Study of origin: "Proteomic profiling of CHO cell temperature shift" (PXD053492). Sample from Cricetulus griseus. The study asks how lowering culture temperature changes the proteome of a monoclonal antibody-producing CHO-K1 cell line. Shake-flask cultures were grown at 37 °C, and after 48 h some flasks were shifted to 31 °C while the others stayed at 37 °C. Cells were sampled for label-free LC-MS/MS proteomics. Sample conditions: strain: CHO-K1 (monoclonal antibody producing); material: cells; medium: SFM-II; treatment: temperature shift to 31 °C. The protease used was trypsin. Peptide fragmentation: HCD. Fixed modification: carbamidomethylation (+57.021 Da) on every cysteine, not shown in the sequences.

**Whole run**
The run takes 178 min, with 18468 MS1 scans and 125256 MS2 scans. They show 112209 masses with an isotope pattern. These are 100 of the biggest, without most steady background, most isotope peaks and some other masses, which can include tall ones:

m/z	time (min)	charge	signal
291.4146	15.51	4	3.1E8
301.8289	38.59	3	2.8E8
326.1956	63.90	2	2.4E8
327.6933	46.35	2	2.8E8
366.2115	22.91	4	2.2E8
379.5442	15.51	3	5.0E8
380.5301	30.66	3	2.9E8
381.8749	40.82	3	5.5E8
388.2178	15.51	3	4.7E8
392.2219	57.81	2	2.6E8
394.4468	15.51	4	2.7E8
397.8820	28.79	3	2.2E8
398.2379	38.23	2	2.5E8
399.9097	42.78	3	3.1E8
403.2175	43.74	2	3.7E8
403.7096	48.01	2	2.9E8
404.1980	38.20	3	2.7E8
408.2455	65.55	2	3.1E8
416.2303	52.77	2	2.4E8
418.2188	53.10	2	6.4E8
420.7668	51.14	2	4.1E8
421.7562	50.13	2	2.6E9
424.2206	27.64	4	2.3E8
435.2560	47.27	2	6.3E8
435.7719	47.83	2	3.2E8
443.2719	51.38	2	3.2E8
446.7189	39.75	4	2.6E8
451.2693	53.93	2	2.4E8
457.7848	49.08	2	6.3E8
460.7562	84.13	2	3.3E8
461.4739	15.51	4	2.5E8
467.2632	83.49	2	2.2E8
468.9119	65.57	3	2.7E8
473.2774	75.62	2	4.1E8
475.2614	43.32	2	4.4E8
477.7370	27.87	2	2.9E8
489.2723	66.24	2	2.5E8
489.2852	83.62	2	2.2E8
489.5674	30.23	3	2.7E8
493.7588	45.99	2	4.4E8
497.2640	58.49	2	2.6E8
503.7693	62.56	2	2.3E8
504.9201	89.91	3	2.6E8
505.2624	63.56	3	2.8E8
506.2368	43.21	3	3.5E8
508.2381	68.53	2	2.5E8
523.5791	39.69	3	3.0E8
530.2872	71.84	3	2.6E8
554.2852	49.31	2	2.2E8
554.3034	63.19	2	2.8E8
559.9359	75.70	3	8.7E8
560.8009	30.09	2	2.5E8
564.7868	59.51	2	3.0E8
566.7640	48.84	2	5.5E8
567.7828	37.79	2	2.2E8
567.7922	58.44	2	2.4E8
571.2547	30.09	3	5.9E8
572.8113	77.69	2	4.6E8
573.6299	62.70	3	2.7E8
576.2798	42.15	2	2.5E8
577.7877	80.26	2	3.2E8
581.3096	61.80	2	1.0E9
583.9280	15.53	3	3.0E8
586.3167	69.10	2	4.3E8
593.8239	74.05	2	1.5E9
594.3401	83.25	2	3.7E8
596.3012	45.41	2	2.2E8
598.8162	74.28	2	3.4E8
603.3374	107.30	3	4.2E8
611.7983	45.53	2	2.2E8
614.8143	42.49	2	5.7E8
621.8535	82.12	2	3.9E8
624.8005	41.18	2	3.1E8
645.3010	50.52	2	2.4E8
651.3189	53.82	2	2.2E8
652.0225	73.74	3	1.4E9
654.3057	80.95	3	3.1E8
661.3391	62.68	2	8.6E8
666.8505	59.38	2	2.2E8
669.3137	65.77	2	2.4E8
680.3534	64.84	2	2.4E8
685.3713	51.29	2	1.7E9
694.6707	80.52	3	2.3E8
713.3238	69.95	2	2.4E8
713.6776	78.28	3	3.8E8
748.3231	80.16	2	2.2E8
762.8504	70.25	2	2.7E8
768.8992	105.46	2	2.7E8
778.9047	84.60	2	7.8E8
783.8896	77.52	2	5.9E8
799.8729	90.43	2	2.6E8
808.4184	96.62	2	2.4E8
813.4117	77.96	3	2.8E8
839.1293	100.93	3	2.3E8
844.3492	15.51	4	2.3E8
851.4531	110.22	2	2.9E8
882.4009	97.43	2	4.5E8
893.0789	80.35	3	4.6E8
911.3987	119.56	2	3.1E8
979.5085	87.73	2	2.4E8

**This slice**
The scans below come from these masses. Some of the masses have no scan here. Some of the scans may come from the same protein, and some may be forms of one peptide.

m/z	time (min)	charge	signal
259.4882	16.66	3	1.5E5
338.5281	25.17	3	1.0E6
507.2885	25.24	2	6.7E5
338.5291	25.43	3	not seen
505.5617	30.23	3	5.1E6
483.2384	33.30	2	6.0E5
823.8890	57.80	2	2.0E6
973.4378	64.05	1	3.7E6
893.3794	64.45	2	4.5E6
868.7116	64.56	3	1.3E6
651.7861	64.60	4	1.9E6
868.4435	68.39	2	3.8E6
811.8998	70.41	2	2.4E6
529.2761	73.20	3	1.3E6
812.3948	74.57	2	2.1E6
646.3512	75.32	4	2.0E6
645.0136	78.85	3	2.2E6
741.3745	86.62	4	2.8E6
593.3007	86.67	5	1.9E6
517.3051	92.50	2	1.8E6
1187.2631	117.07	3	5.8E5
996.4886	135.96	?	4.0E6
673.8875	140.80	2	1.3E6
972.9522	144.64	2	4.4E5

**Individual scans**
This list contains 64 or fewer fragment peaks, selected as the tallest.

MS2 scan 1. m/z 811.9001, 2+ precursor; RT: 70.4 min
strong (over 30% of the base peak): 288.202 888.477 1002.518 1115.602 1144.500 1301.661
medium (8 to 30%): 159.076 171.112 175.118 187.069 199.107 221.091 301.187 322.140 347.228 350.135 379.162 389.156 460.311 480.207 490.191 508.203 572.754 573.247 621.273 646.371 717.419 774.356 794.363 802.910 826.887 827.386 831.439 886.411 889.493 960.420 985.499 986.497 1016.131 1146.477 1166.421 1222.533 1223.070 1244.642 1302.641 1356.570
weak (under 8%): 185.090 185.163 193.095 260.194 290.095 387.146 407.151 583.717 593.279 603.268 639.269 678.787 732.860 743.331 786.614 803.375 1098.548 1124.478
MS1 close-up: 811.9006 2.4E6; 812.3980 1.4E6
Interpreted peaks:
y2	260.194
y3	347.228
y4	460.311
y6	646.371
y7	717.419
y9	888.477
y10	1002.518
y11	1115.602
y12	1244.642
y13	1301.661
y14(2+)	732.860
b2	159.076
b3	322.140
b4	379.162
b5	508.203
y10-NH3	985.499
b5-H2O	490.191
b6-H2O	603.268
b12-NH3	1146.477
a5	480.207
internal GE	187.069
internal GY-CO	193.095
internal GY	221.091
internal YGE	350.135
y10-NH3 iso1	986.497
What it could be:
* TGYGEINGNAGEISLK - 0.99
From: Nuclear FMR1 interacting protein 2 (LOC100757378, A0A8C2MPD8)

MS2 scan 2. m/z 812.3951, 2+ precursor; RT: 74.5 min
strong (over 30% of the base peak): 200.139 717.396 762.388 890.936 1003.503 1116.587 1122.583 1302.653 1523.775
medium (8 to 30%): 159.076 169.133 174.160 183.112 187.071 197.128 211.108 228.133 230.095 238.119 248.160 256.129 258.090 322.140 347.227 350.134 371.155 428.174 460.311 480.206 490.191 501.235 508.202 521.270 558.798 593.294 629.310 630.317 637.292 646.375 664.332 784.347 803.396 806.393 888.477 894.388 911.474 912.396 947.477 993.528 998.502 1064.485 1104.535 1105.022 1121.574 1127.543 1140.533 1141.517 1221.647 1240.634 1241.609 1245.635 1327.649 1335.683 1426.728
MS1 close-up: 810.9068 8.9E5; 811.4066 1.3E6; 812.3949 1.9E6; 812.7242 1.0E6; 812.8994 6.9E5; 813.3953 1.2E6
Against scan 1, this peptide measures about 0.99 Da heavier. Recurring here: scan 1's b2, b3, b5, y3, y4, y6 and y9. Moved by the same mass: scan 1's y10 to 1003.503, y11 to 1116.587, y12 to 1245.635, y13 to 1302.653.
Interpreted peaks:
y3	347.227
y4	460.311
y6	646.375
y9	888.477
y10	1003.503
y11	1116.587
y11(2+)	558.798
y12	1245.635
y13	1302.653
b2	159.076
b3	322.140
b5	508.202
b5-H2O	490.191
a5	480.206
parent-H2O(2+)	803.396
internal YGE	350.134
What it could be:
* TGYGEIN[Deamidated]GNAGEISLK - 0.99
From: Nuclear FMR1 interacting protein 2 (LOC100757378, A0A8C2MPD8)

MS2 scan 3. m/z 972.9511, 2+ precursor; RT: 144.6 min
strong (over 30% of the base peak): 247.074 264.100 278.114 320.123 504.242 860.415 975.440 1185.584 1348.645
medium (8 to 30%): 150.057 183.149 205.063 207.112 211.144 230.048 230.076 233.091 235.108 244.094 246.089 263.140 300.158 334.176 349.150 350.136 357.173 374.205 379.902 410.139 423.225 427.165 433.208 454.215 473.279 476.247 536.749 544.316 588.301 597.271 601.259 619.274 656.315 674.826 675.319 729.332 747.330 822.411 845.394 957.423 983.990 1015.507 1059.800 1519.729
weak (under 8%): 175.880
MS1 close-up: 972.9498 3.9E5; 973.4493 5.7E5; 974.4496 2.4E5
Interpreted peaks:
y1	150.057
y2	264.100
y3	427.165
y5	597.271
b3	320.123
b4	433.208
b5	504.242
b6	619.274
b7	747.330
b8	860.415
b9	975.440
b11	1185.584
b12	1348.645
y2-H2O	246.089
y2-NH3	247.074
y3-NH3	410.139
b6-H2O	601.259
b9-H2O	957.423
a5	476.247
internal PI-CO	183.149
internal AY-CO	207.112
internal PI	211.144
internal AY	235.108
internal DQ	244.094
internal YV	263.140
internal YN	278.114
internal LAD	300.158
internal YVA	334.176
internal AYN	349.150
internal PIY	374.205
internal PIYV	473.279
internal PIYVA	544.316
What it could be:
* DGFLADQLDPIYVAYNM - 0.99
From: Disco interacting protein 2 homolog A (Dip2a, A0A8C2LJM9)

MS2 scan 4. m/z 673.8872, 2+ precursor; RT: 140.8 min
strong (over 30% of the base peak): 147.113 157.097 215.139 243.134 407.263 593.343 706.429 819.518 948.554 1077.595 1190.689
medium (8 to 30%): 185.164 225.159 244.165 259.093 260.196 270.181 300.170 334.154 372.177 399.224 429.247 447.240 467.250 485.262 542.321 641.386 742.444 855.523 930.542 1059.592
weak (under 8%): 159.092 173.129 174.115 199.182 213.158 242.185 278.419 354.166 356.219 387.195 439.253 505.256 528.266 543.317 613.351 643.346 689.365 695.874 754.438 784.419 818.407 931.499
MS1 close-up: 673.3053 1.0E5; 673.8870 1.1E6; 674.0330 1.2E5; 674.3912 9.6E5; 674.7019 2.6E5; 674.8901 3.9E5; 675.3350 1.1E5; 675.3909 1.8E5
Interpreted peaks:
y1	147.113
y2	260.196
y3	407.263
y4	593.343
y5	706.429
y6	819.518
y7	948.554
y8	1077.595
y9	1190.689
b2	157.097
b3	270.181
b4	399.224
b5	528.266
b7	754.438
y7-H2O	930.542
y8-H2O	1059.592
a3	242.185
internal VL-CO	185.164
internal VL	213.158
internal LE-CO	215.139
internal LE	243.134
internal EE	259.093
internal LW	300.170
internal WF	334.154
internal LEE-H2O	354.166
internal ELL	356.219
internal LEE	372.177
internal LWF	447.240
internal LEEL	485.262
imm W	159.092
What it could be:
* GVLEELLWFIK - 0.99
From: Thymidylate synthase (Tyms, G3IFY1)

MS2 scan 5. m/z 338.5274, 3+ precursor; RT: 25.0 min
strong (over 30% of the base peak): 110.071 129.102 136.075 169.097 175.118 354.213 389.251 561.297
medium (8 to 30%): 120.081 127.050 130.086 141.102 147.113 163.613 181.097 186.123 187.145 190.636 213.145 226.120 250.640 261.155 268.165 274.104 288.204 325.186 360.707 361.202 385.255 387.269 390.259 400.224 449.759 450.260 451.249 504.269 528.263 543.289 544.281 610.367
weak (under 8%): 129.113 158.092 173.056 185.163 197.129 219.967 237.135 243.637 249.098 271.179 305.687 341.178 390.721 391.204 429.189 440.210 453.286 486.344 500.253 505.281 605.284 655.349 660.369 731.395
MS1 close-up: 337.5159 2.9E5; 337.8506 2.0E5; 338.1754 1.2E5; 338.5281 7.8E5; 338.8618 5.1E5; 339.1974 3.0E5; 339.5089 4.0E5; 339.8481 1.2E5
Interpreted peaks:
y1	175.118
y2	288.204
y3	389.251
y4	504.269
y5	561.297
y6	660.369
y7	731.395
b2	186.123
b4	354.213
b5	453.286
y1-NH3	158.092
y2-NH3	271.179
y4-H2O(2+)	243.637
y5-H2O	543.289
y5-NH3	544.281
b2-NH3	169.097
internal PAV	268.165
internal GDT	274.104
internal PAVG	325.186
internal PAVGD	440.210
imm R	129.113
What it could be:
* GKPAVGDTLR - 0.99
From: Nuclear FMR1 interacting protein 2 (LOC100757378, A0A8C2MPD8)

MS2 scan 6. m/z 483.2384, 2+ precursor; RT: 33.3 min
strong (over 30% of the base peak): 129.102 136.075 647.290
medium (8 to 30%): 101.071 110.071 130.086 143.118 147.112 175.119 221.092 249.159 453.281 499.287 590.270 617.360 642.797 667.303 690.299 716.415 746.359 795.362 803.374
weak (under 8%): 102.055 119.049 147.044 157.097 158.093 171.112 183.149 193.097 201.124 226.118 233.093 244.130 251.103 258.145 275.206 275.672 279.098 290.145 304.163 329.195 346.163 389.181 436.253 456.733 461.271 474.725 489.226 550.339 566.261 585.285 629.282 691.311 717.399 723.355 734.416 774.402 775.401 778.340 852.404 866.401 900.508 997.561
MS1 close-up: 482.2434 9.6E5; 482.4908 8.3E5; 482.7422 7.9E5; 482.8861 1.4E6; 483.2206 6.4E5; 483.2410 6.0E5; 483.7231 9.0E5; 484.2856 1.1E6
Interpreted peaks:
y1	175.119
y2	290.145
y4	566.261
y5	667.303
y6	795.362
y7	866.401
b2	171.112
y1-NH3	158.093
y6-NH3	778.340
y6-H2O(2+)	389.181
a2	143.118
parent-NH3(2+)	474.725
imm Q	101.071
imm E	102.055
What it could be:
* VAQTEFDR - 0.90
From: Endophilin-B2 (Sh3glb2, A0A8C2MGJ9)
Likely co-fragmented peptide: KNPLPPSVGVADKK/3 at m/z 483.95, with y1 147.112, y2 275.206, b4 453.281, y4 461.271, y6 617.360, b7 734.416, y9 900.508, y10 997.561

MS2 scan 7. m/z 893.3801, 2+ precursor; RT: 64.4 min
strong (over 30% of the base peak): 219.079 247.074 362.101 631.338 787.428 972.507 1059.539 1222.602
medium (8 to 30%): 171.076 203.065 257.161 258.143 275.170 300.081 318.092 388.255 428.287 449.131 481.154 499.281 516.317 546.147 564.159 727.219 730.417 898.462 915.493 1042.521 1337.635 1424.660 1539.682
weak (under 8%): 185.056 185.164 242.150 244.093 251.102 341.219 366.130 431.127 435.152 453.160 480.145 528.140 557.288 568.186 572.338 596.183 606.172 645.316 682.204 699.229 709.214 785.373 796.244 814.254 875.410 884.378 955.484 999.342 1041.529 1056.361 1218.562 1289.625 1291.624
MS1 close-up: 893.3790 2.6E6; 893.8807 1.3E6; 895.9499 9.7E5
Interpreted peaks:
y2	275.170
y3	388.255
y4	516.317
y5	631.338
y6	730.417
y7	787.428
y8	915.493
y9	972.507
y10	1059.539
y11	1222.602
y12	1337.635
y13	1424.660
y14	1539.682
b2	247.074
b3	362.101
b4	449.131
b5	564.159
b6	727.219
b7	814.254
b9	999.342
b10	1056.361
y2-H2O	257.161
y2-NH3	258.143
y4-NH3	499.281
y8-NH3	898.462
y9-NH3	955.484
y10-H2O	1041.529
y10-NH3	1042.521
b4-H2O	431.127
b5-H2O	546.147
b6-H2O	709.214
b7-H2O	796.244
a2	219.079
a6	699.229
parent-H2O(2+)	884.378
internal DS-H2O	185.056
internal DS	203.065
internal QL	242.150
internal DQ	244.093
internal YS	251.102
internal DSD-H2O	300.081
internal DSD	318.092
internal SDY	366.130
internal SDYS	453.160
internal DSDY	481.154
What it could be:
* DMDSDYSGQGVDQLQK - 0.99
From: Thymidylate synthase (Tyms, G3IFY1)

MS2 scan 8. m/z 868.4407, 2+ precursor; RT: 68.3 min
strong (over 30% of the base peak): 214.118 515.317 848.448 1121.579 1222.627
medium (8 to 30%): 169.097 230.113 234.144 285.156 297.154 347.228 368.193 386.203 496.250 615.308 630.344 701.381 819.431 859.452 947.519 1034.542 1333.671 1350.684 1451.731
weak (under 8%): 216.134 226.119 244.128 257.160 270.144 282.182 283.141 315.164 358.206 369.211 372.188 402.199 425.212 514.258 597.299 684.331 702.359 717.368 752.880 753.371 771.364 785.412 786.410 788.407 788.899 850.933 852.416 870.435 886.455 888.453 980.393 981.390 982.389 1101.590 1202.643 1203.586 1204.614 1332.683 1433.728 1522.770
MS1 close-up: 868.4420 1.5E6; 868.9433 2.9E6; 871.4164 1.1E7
Interpreted peaks:
y2	234.144
y3	347.228
y5	515.317
y6	630.344
y7	701.381
y8	848.448
y9	947.519
y10	1034.542
y11	1121.579
y12	1222.627
y13	1350.684
y14	1451.731
y15	1522.770
b3	214.118
b4	285.156
b5	386.203
b6	514.258
b7	615.308
y2-H2O	216.134
y12-H2O	1204.614
y13-H2O	1332.683
y14-H2O	1433.728
y14-H2O(2+)	717.368
y15-H2O(2+)	752.880
y15-NH3(2+)	753.371
y16-H2O(2+)	788.407
y16-NH3(2+)	788.899
b5-H2O	368.193
b6-H2O	496.250
b7-H2O	597.299
b8-H2O	684.331
b9-H2O	771.364
b10-H2O	870.435
a4	257.160
a5	358.206
internal PA	169.097
internal AAT-H2O	226.119
internal TQ	230.113
internal AAT	244.128
internal PAI	282.182
internal AAAT	315.164
internal PAIS	369.211
internal AATQ	372.188
internal ATQT	402.199
What it could be:
* AAAATQTSSVFADPAISK - 0.99
From: Small ribosomal subunit protein uS7m (Mrps7, A0A8C2MSR5)

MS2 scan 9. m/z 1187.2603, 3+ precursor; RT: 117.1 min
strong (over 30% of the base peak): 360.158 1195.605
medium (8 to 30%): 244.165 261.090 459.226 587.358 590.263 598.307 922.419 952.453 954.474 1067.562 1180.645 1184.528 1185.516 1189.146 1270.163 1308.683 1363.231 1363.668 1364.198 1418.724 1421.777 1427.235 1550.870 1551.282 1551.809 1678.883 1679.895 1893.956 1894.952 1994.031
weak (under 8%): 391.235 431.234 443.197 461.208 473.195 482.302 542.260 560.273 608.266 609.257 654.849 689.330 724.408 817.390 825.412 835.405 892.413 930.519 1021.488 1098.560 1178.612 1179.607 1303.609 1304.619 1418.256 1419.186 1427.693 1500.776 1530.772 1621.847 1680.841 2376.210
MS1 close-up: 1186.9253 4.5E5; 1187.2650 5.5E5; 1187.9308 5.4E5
Interpreted peaks:
y2	244.165
y3	391.235
y5	587.358
y6	724.408
y10	1098.560
y11	1195.605
y11(2+)	598.307
y12	1308.683
y12(2+)	654.849
y13	1421.777
y15	1621.847
y16	1678.883
y18	1894.952
y19	1994.031
y23	2376.210
y24(2+)	1270.163
y27(2+)	1427.235
y28(2+)	1500.776
y29(2+)	1551.282
b3	360.158
b4	459.226
b5	560.273
b7	835.405
b8	892.413
b10	1184.528
y23-H2O(2+)	1179.607
y27-NH3(2+)	1418.724
b5-H2O	542.260
b6-H2O	689.330
b7-H2O	817.390
a4	431.234
internal ME	261.090
internal MEVT	461.208
y16 iso1	1679.895
What it could be:
* VMEVTFQGEYPATLVSQ[Deamidated]GAEIIPSGTEHPVFPK - 0.95
From: Nuclear FMR1 interacting protein 2 (LOC100757378, A0A8C2MPD8)

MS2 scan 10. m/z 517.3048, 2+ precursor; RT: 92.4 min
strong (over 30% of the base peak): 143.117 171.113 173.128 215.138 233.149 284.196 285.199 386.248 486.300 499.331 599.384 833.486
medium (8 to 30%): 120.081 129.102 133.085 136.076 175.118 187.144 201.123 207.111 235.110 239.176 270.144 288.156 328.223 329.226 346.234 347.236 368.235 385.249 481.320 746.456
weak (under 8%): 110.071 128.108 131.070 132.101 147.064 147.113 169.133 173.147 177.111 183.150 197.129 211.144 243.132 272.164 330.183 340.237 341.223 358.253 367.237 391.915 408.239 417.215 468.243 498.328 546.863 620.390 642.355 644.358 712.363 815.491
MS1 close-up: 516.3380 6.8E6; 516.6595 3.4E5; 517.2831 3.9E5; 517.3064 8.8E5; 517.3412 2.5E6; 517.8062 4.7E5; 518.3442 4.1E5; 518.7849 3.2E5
Interpreted peaks:
y1	175.118
y3	385.249
y4	486.300
y5	599.384
y6	746.456
y7	833.486
b2	201.123
b3	288.156
y3-NH3	368.235
y7-H2O	815.491
y7-H2O(2+)	408.239
b3-H2O	270.144
b4-H2O	417.215
a2	173.128
imm F	120.081
What it could be:
* SLSFLTPLR - 0.99
From: Endophilin-B2 (Sh3glb2, A0A8C2MGJ9)

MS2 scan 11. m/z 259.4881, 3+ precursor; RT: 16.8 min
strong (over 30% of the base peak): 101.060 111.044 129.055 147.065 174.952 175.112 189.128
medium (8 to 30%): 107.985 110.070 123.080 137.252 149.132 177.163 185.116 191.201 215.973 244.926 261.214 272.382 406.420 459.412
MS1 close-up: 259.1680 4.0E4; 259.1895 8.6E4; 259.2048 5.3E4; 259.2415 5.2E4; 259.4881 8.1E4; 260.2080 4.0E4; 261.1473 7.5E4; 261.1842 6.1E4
Interpreted peaks:
y3(2+)	185.116
What it could be:
* RGPPPPR - 0.60
* something else - 0.40
From: SUMO/sentrin specific peptidase 3 (Senp3, G3GY76), if the peptide is right

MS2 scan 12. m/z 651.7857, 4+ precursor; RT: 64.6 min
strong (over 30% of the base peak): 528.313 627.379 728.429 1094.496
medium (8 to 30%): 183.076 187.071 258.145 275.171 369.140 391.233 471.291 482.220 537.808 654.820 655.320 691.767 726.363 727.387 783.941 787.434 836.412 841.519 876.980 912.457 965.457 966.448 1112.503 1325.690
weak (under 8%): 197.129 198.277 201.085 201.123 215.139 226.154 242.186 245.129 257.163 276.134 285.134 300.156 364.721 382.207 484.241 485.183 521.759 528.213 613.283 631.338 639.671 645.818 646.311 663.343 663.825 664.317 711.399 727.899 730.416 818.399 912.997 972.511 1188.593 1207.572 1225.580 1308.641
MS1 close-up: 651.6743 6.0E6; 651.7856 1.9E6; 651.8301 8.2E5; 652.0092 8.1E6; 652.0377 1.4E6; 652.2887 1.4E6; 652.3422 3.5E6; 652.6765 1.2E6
Against scan 7, the neutral mass is about 818.37 Da heavier. The peaks in common include that scan's y2, y5, y6, y7 and y9.
Interpreted peaks:
y2	275.171
y5	631.338
y6	730.416
y7	787.434
y9	972.511
b2	285.134
b5	528.213
b12(2+)	691.767
y2-H2O	257.163
y2-NH3	258.145
y10-NH3(2+)	521.759
What it could be:
* HFGADYKDMDSDYSGQGVDQLQK - 0.90
From: Thymidylate synthase (Tyms, G3IFY1)
Likely co-fragmented peptide: EAGELKPEEEITVGPVQK/3 at m/z 651.67, with b2 201.085, y4 471.291, y5 528.313, y6 627.379, y7 728.429, b10 1112.503, y12 1325.690

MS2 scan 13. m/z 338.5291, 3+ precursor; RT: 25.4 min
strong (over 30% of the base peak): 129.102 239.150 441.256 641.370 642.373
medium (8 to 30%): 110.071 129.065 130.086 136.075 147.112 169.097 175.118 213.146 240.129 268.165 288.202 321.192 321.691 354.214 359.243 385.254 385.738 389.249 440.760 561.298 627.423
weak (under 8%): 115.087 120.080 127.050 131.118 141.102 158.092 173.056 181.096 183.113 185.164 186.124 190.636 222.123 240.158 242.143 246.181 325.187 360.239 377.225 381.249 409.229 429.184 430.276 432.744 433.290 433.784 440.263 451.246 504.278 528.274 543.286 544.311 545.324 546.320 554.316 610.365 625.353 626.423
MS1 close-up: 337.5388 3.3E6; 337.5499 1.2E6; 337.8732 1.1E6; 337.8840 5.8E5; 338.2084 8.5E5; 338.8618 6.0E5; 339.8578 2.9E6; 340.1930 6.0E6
The same precursor as scan 5 and at about the same time. Recurring here: scan 5's b2, b4, y1, y2, y3, y4 and y5.
Interpreted peaks:
y1	175.118
y2	288.202
y3	389.249
y4	504.278
y5	561.298
b2	186.124
b4	354.214
y1-NH3	158.092
y5-H2O	543.286
b2-NH3	169.097
What it could be:
* GKPAVGDTLR - 0.99
From: Nuclear FMR1 interacting protein 2 (LOC100757378, A0A8C2MPD8)

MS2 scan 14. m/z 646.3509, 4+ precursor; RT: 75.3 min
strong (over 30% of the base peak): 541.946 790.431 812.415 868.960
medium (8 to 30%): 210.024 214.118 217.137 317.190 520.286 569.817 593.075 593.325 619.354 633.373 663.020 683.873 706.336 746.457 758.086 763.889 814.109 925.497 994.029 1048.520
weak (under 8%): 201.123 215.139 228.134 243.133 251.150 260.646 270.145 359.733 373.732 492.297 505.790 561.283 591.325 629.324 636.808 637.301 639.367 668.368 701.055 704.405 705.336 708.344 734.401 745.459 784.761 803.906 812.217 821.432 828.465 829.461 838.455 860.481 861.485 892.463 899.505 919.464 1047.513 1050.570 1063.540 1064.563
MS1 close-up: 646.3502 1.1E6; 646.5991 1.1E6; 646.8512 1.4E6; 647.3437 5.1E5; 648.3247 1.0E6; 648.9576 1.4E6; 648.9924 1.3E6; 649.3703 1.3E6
Interpreted peaks:
y6	668.368
y9(2+)	505.790
y10(2+)	569.817
y11(2+)	619.354
y12(2+)	683.873
y13(2+)	763.889
y14(2+)	812.415
y14(3+)	541.946
y15(2+)	868.960
y16(2+)	925.497
y17(2+)	994.029
y17(3+)	663.020
y18(2+)	1050.570
y19(3+)	734.401
y20(3+)	758.086
y21(3+)	790.431
y21(4+)	593.075
y22(3+)	814.109
b3	214.118
y14-NH3(2+)	803.906
b9-H2O	828.465
internal TL	215.139
internal VQ	228.134
internal LH	251.150
internal PAT	270.145
internal PATLH	520.286
internal PATLHL	633.373
y21(4+) iso1	593.325
b9-H2O iso1	829.461
What it could be:
* AAAPATLHLLPCEVQVSRPAPVER - 0.99
From: Ribonuclease H2 subunit C isoform X1 (Rnaseh2c, A0A9J7JDW6)

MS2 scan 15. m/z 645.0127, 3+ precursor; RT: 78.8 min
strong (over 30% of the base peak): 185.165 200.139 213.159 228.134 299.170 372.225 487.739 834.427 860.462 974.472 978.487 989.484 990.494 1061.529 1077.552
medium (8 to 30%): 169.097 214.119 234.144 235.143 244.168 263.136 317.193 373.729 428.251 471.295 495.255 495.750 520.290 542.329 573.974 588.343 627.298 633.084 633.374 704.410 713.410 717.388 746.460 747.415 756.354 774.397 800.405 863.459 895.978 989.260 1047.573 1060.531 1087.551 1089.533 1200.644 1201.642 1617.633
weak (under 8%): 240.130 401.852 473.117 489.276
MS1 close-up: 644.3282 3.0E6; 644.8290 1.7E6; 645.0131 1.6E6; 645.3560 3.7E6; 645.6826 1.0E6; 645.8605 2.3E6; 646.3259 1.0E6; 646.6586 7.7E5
Against scan 14, the neutral mass is about 649.36 Da lighter. Shared peaks include scan 14's b3. Shifted by that mass, divided by the ion's charge: that scan's y14(2+) to 487.739 (y8(2+) here), y21(3+) to 573.974 (y15(3+) here).
Interpreted peaks:
y4	489.276
y5	588.343
y6	717.388
y8	974.472
y8(2+)	487.739
y9	1087.551
y10	1200.644
y15(2+)	860.462
y15(3+)	573.974
y16(2+)	895.978
b3	214.119
internal PATLH	520.290
internal PATLHL	633.374
y10 iso1	1201.642
What it could be:
* AAAPATLHLLPCEVQVSR - 0.90
From: Ribonuclease H2 subunit C isoform X1 (Rnaseh2c, A0A9J7JDW6)

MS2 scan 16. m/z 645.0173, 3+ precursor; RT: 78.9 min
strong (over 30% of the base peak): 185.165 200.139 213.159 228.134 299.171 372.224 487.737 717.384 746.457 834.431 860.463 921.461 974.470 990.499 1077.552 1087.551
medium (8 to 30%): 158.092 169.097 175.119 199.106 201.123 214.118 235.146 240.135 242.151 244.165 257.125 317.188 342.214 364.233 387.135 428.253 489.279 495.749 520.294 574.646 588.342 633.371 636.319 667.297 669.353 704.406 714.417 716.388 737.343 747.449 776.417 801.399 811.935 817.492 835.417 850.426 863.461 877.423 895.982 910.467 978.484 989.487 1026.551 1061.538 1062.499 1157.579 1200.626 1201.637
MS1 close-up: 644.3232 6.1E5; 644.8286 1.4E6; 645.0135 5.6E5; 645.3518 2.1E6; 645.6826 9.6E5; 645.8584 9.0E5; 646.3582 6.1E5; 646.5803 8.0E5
The same precursor as scan 15 and at about the same time. Recurring here: scan 15's y5, y6, y8, y8(2+), y9, y10, y15(2+) and y16(2+).
Interpreted peaks:
y1	175.119
y4	489.279
y5	588.342
y6	717.384
y7	877.423
y8	974.470
y8(2+)	487.737
y9	1087.551
y10	1200.626
y11(2+)	669.353
y13(2+)	776.417
y14(2+)	811.935
y15(2+)	860.463
y16(2+)	895.982
b3	214.118
y1-NH3	158.092
internal AAP	240.135
internal LHL	364.233
internal PCE	387.135
internal PATLHL	633.371
y10 iso1	1201.637
What it could be:
* AAAPATLHLLPCEVQVSR - 0.99
From: Ribonuclease H2 subunit C isoform X1 (Rnaseh2c, A0A9J7JDW6)

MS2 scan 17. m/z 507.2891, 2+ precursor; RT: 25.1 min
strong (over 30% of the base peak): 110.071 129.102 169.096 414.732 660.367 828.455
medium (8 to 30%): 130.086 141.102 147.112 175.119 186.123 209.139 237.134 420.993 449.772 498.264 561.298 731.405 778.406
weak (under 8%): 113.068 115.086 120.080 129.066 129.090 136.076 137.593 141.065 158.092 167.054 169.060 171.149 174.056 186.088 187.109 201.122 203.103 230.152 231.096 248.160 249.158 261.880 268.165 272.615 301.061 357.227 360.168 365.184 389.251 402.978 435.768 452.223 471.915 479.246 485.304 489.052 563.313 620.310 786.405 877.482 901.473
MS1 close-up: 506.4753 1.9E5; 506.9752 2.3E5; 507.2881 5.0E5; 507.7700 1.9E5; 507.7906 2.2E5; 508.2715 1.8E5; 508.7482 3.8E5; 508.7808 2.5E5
Same neutral mass as scan 13, in a different charge state and at about the same time. Shared peaks include scan 13's b2, y1, y3 and y5.
Interpreted peaks:
y1	175.119
y3	389.251
y5	561.298
y6	660.367
y7	731.405
y8	828.455
y8(2+)	414.732
b2	186.123
y1-NH3	158.092
b2-NH3	169.096
internal PAV	268.165
What it could be:
* GKPAVGDTLR - 0.99
From: Nuclear FMR1 interacting protein 2 (LOC100757378, A0A8C2MPD8)

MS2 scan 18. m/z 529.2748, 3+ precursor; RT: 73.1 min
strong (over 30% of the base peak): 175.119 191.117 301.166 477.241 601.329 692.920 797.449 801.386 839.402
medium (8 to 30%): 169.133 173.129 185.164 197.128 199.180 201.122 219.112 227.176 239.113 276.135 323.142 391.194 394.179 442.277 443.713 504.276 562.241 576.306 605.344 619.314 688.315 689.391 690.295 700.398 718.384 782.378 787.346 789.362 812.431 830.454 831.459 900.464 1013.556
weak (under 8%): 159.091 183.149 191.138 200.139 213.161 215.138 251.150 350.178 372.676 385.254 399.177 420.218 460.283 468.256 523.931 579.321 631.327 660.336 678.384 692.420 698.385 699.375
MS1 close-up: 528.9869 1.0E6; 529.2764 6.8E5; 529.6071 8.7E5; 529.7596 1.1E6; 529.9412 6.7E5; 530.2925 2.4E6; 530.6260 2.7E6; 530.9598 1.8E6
Interpreted peaks:
y1	175.119
y3	391.194
y4	504.276
y5	601.329
y5(2+)	301.166
y6	700.398
y7	797.449
b4	399.177
b5	562.241
b6	690.295
b7	789.362
b8(2+)	443.713
What it could be:
* GGHFYQVPVPLTDR - 0.99
From: Small ribosomal subunit protein uS7m (Mrps7, A0A8C2MSR5)

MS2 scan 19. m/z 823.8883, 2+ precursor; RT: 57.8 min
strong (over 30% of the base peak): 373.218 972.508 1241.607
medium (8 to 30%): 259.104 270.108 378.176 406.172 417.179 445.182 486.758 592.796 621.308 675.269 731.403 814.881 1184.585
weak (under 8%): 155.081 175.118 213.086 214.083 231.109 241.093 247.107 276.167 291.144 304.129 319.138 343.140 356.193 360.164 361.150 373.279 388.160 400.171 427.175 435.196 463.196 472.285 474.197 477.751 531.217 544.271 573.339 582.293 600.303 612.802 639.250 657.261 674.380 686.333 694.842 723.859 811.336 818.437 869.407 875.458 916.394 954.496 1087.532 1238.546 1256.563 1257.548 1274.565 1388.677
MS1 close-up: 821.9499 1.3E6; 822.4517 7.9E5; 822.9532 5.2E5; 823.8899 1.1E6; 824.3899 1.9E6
Interpreted peaks:
y1	175.118
y2	276.167
y3	373.218
y4	472.285
y5	573.339
y6	674.380
y7	731.403
y8	818.437
y9	875.458
y10	972.508
y10(2+)	486.758
y11	1087.532
y11(2+)	544.271
y12	1184.585
y12(2+)	592.796
y13	1241.607
y13(2+)	621.308
y14	1388.677
y14(2+)	694.842
b4	259.104
b5	406.172
b6	463.196
b8	675.269
b15	1274.565
y3-NH3	356.193
y10-H2O	954.496
y10-H2O(2+)	477.751
y13-NH3(2+)	612.802
y14-NH3(2+)	686.333
b4-H2O	241.093
b5-H2O	388.160
b6-H2O	445.182
b8-H2O	657.261
b10-H2O	811.336
b15-H2O	1256.563
a4	231.109
a5	378.176
a6	435.196
parent-H2O(2+)	814.881
internal GP	155.081
internal PD	213.086
internal GPD	270.108
internal GGGF	319.138
internal FGPD	417.179
What it could be:
* SGGGFGPDPGSGTTVPTR - 0.99
From: SUMO/sentrin specific peptidase 3 (Senp3, G3GY76)

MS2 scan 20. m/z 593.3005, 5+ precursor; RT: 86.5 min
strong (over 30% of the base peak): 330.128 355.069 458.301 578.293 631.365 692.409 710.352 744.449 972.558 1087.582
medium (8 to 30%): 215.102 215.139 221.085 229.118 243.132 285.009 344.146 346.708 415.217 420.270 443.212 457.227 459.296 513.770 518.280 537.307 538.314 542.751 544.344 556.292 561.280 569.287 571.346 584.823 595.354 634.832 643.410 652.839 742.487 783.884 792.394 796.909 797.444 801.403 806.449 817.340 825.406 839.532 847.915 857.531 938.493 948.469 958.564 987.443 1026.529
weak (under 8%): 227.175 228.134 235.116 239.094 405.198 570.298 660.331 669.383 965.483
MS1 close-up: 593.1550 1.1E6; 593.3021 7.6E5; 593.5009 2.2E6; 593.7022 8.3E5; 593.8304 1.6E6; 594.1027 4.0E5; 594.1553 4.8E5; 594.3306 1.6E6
Interpreted peaks:
y4	458.301
y5	595.354
y6	692.409
y6(2+)	346.708
y7	806.449
y9	1026.529
y9(2+)	513.770
y10(2+)	578.293
y11(2+)	634.832
b5	571.346
b7	801.403
b8	948.469
b11(2+)	652.839
b12(2+)	710.352
b13(2+)	783.884
b14(2+)	847.915
y10-H2O(2+)	569.287
internal IDD	344.146
What it could be:
* KVETIDDFKVEDFQIEGYNPHPTIK - 0.99
From: Thymidylate synthase (Tyms, G3IFY1)
Likely co-fragmented peptide: VDDLLIIEEK/2 at m/z 593.83, with b2 215.102, b3 330.128, y3 405.198, b4 443.212, y4 518.280, y5 631.365, b6 669.383, y6 744.449, y7 857.531, y8 972.558, y9 1087.582

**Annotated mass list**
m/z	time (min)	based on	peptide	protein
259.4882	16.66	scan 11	RGPPPPR (uncertain)	Senp3, if the peptide is right
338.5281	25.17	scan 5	GKPAVGDTLR	Nuclear FMR1 interacting protein 2 (A0A8C2MPD8)
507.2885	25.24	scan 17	GKPAVGDTLR	Nuclear FMR1 interacting protein 2 (A0A8C2MPD8)
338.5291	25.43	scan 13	GKPAVGDTLR	Nuclear FMR1 interacting protein 2 (A0A8C2MPD8)
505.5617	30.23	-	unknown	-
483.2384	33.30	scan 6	VAQTEFDR	Sh3glb2
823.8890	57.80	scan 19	SGGGFGPDPGSGTTVPTR	Senp3
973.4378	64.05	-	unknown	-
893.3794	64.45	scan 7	DMDSDYSGQGVDQLQK	Tyms
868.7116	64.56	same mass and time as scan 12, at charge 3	HFGADYKDMDSDYSGQGVDQLQK	Tyms
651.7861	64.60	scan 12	HFGADYKDMDSDYSGQGVDQLQK	Tyms
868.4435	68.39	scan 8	AAAATQTSSVFADPAISK	Mrps7
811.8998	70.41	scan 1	TGYGEINGNAGEISLK	Nuclear FMR1 interacting protein 2 (A0A8C2MPD8)
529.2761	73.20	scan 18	GGHFYQVPVPLTDR	Mrps7
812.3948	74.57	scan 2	TGYGEIN[Deamidated]GNAGEISLK	Nuclear FMR1 interacting protein 2 (A0A8C2MPD8)
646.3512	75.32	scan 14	AAAPATLHLLPCEVQVSRPAPVER	Rnaseh2c
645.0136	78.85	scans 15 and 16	AAAPATLHLLPCEVQVSR	Rnaseh2c
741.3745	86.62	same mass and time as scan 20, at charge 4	KVETIDDFKVEDFQIEGYNPHPTIK	Tyms
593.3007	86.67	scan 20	KVETIDDFKVEDFQIEGYNPHPTIK	Tyms
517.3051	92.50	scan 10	SLSFLTPLR	Sh3glb2
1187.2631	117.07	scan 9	VMEVTFQGEYPATLVSQ[Deamidated]GAEIIPSGTEHPVFPK	Nuclear FMR1 interacting protein 2 (A0A8C2MPD8)
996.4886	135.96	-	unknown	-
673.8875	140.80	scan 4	GVLEELLWFIK	Tyms
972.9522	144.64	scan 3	DGFLADQLDPIYVAYNM	Dip2a

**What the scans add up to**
- Scans 1, 2, 5, 9, 13 and 17: 3 peptides of Nuclear FMR1 interacting protein 2 (LOC100757378, A0A8C2MPD8). These scans cover residues 102-117, 298-307 and 537-569 of its 700 residues.
- Scans 4, 7, 12 and 20: 4 peptides of Thymidylate synthase (Tyms, G3IFY1). These scans cover residues 77-87, 135-157 and 278-302 of its 307 residues.
- Scans 6 and 10: 2 peptides of Endophilin-B2 (Sh3glb2, A0A8C2MGJ9). These scans cover residues 137-145 and 223-230 of its 395 residues.
- Scans 8 and 18: 2 peptides of Small ribosomal subunit protein uS7m (Mrps7, A0A8C2MSR5). These scans cover residues 76-93 and 164-177 of its 242 residues.
- Scans 14, 15 and 16: 2 peptides of Ribonuclease H2 subunit C isoform X1 (Rnaseh2c, A0A9J7JDW6). These scans cover residues 23-46 of its 171 residues.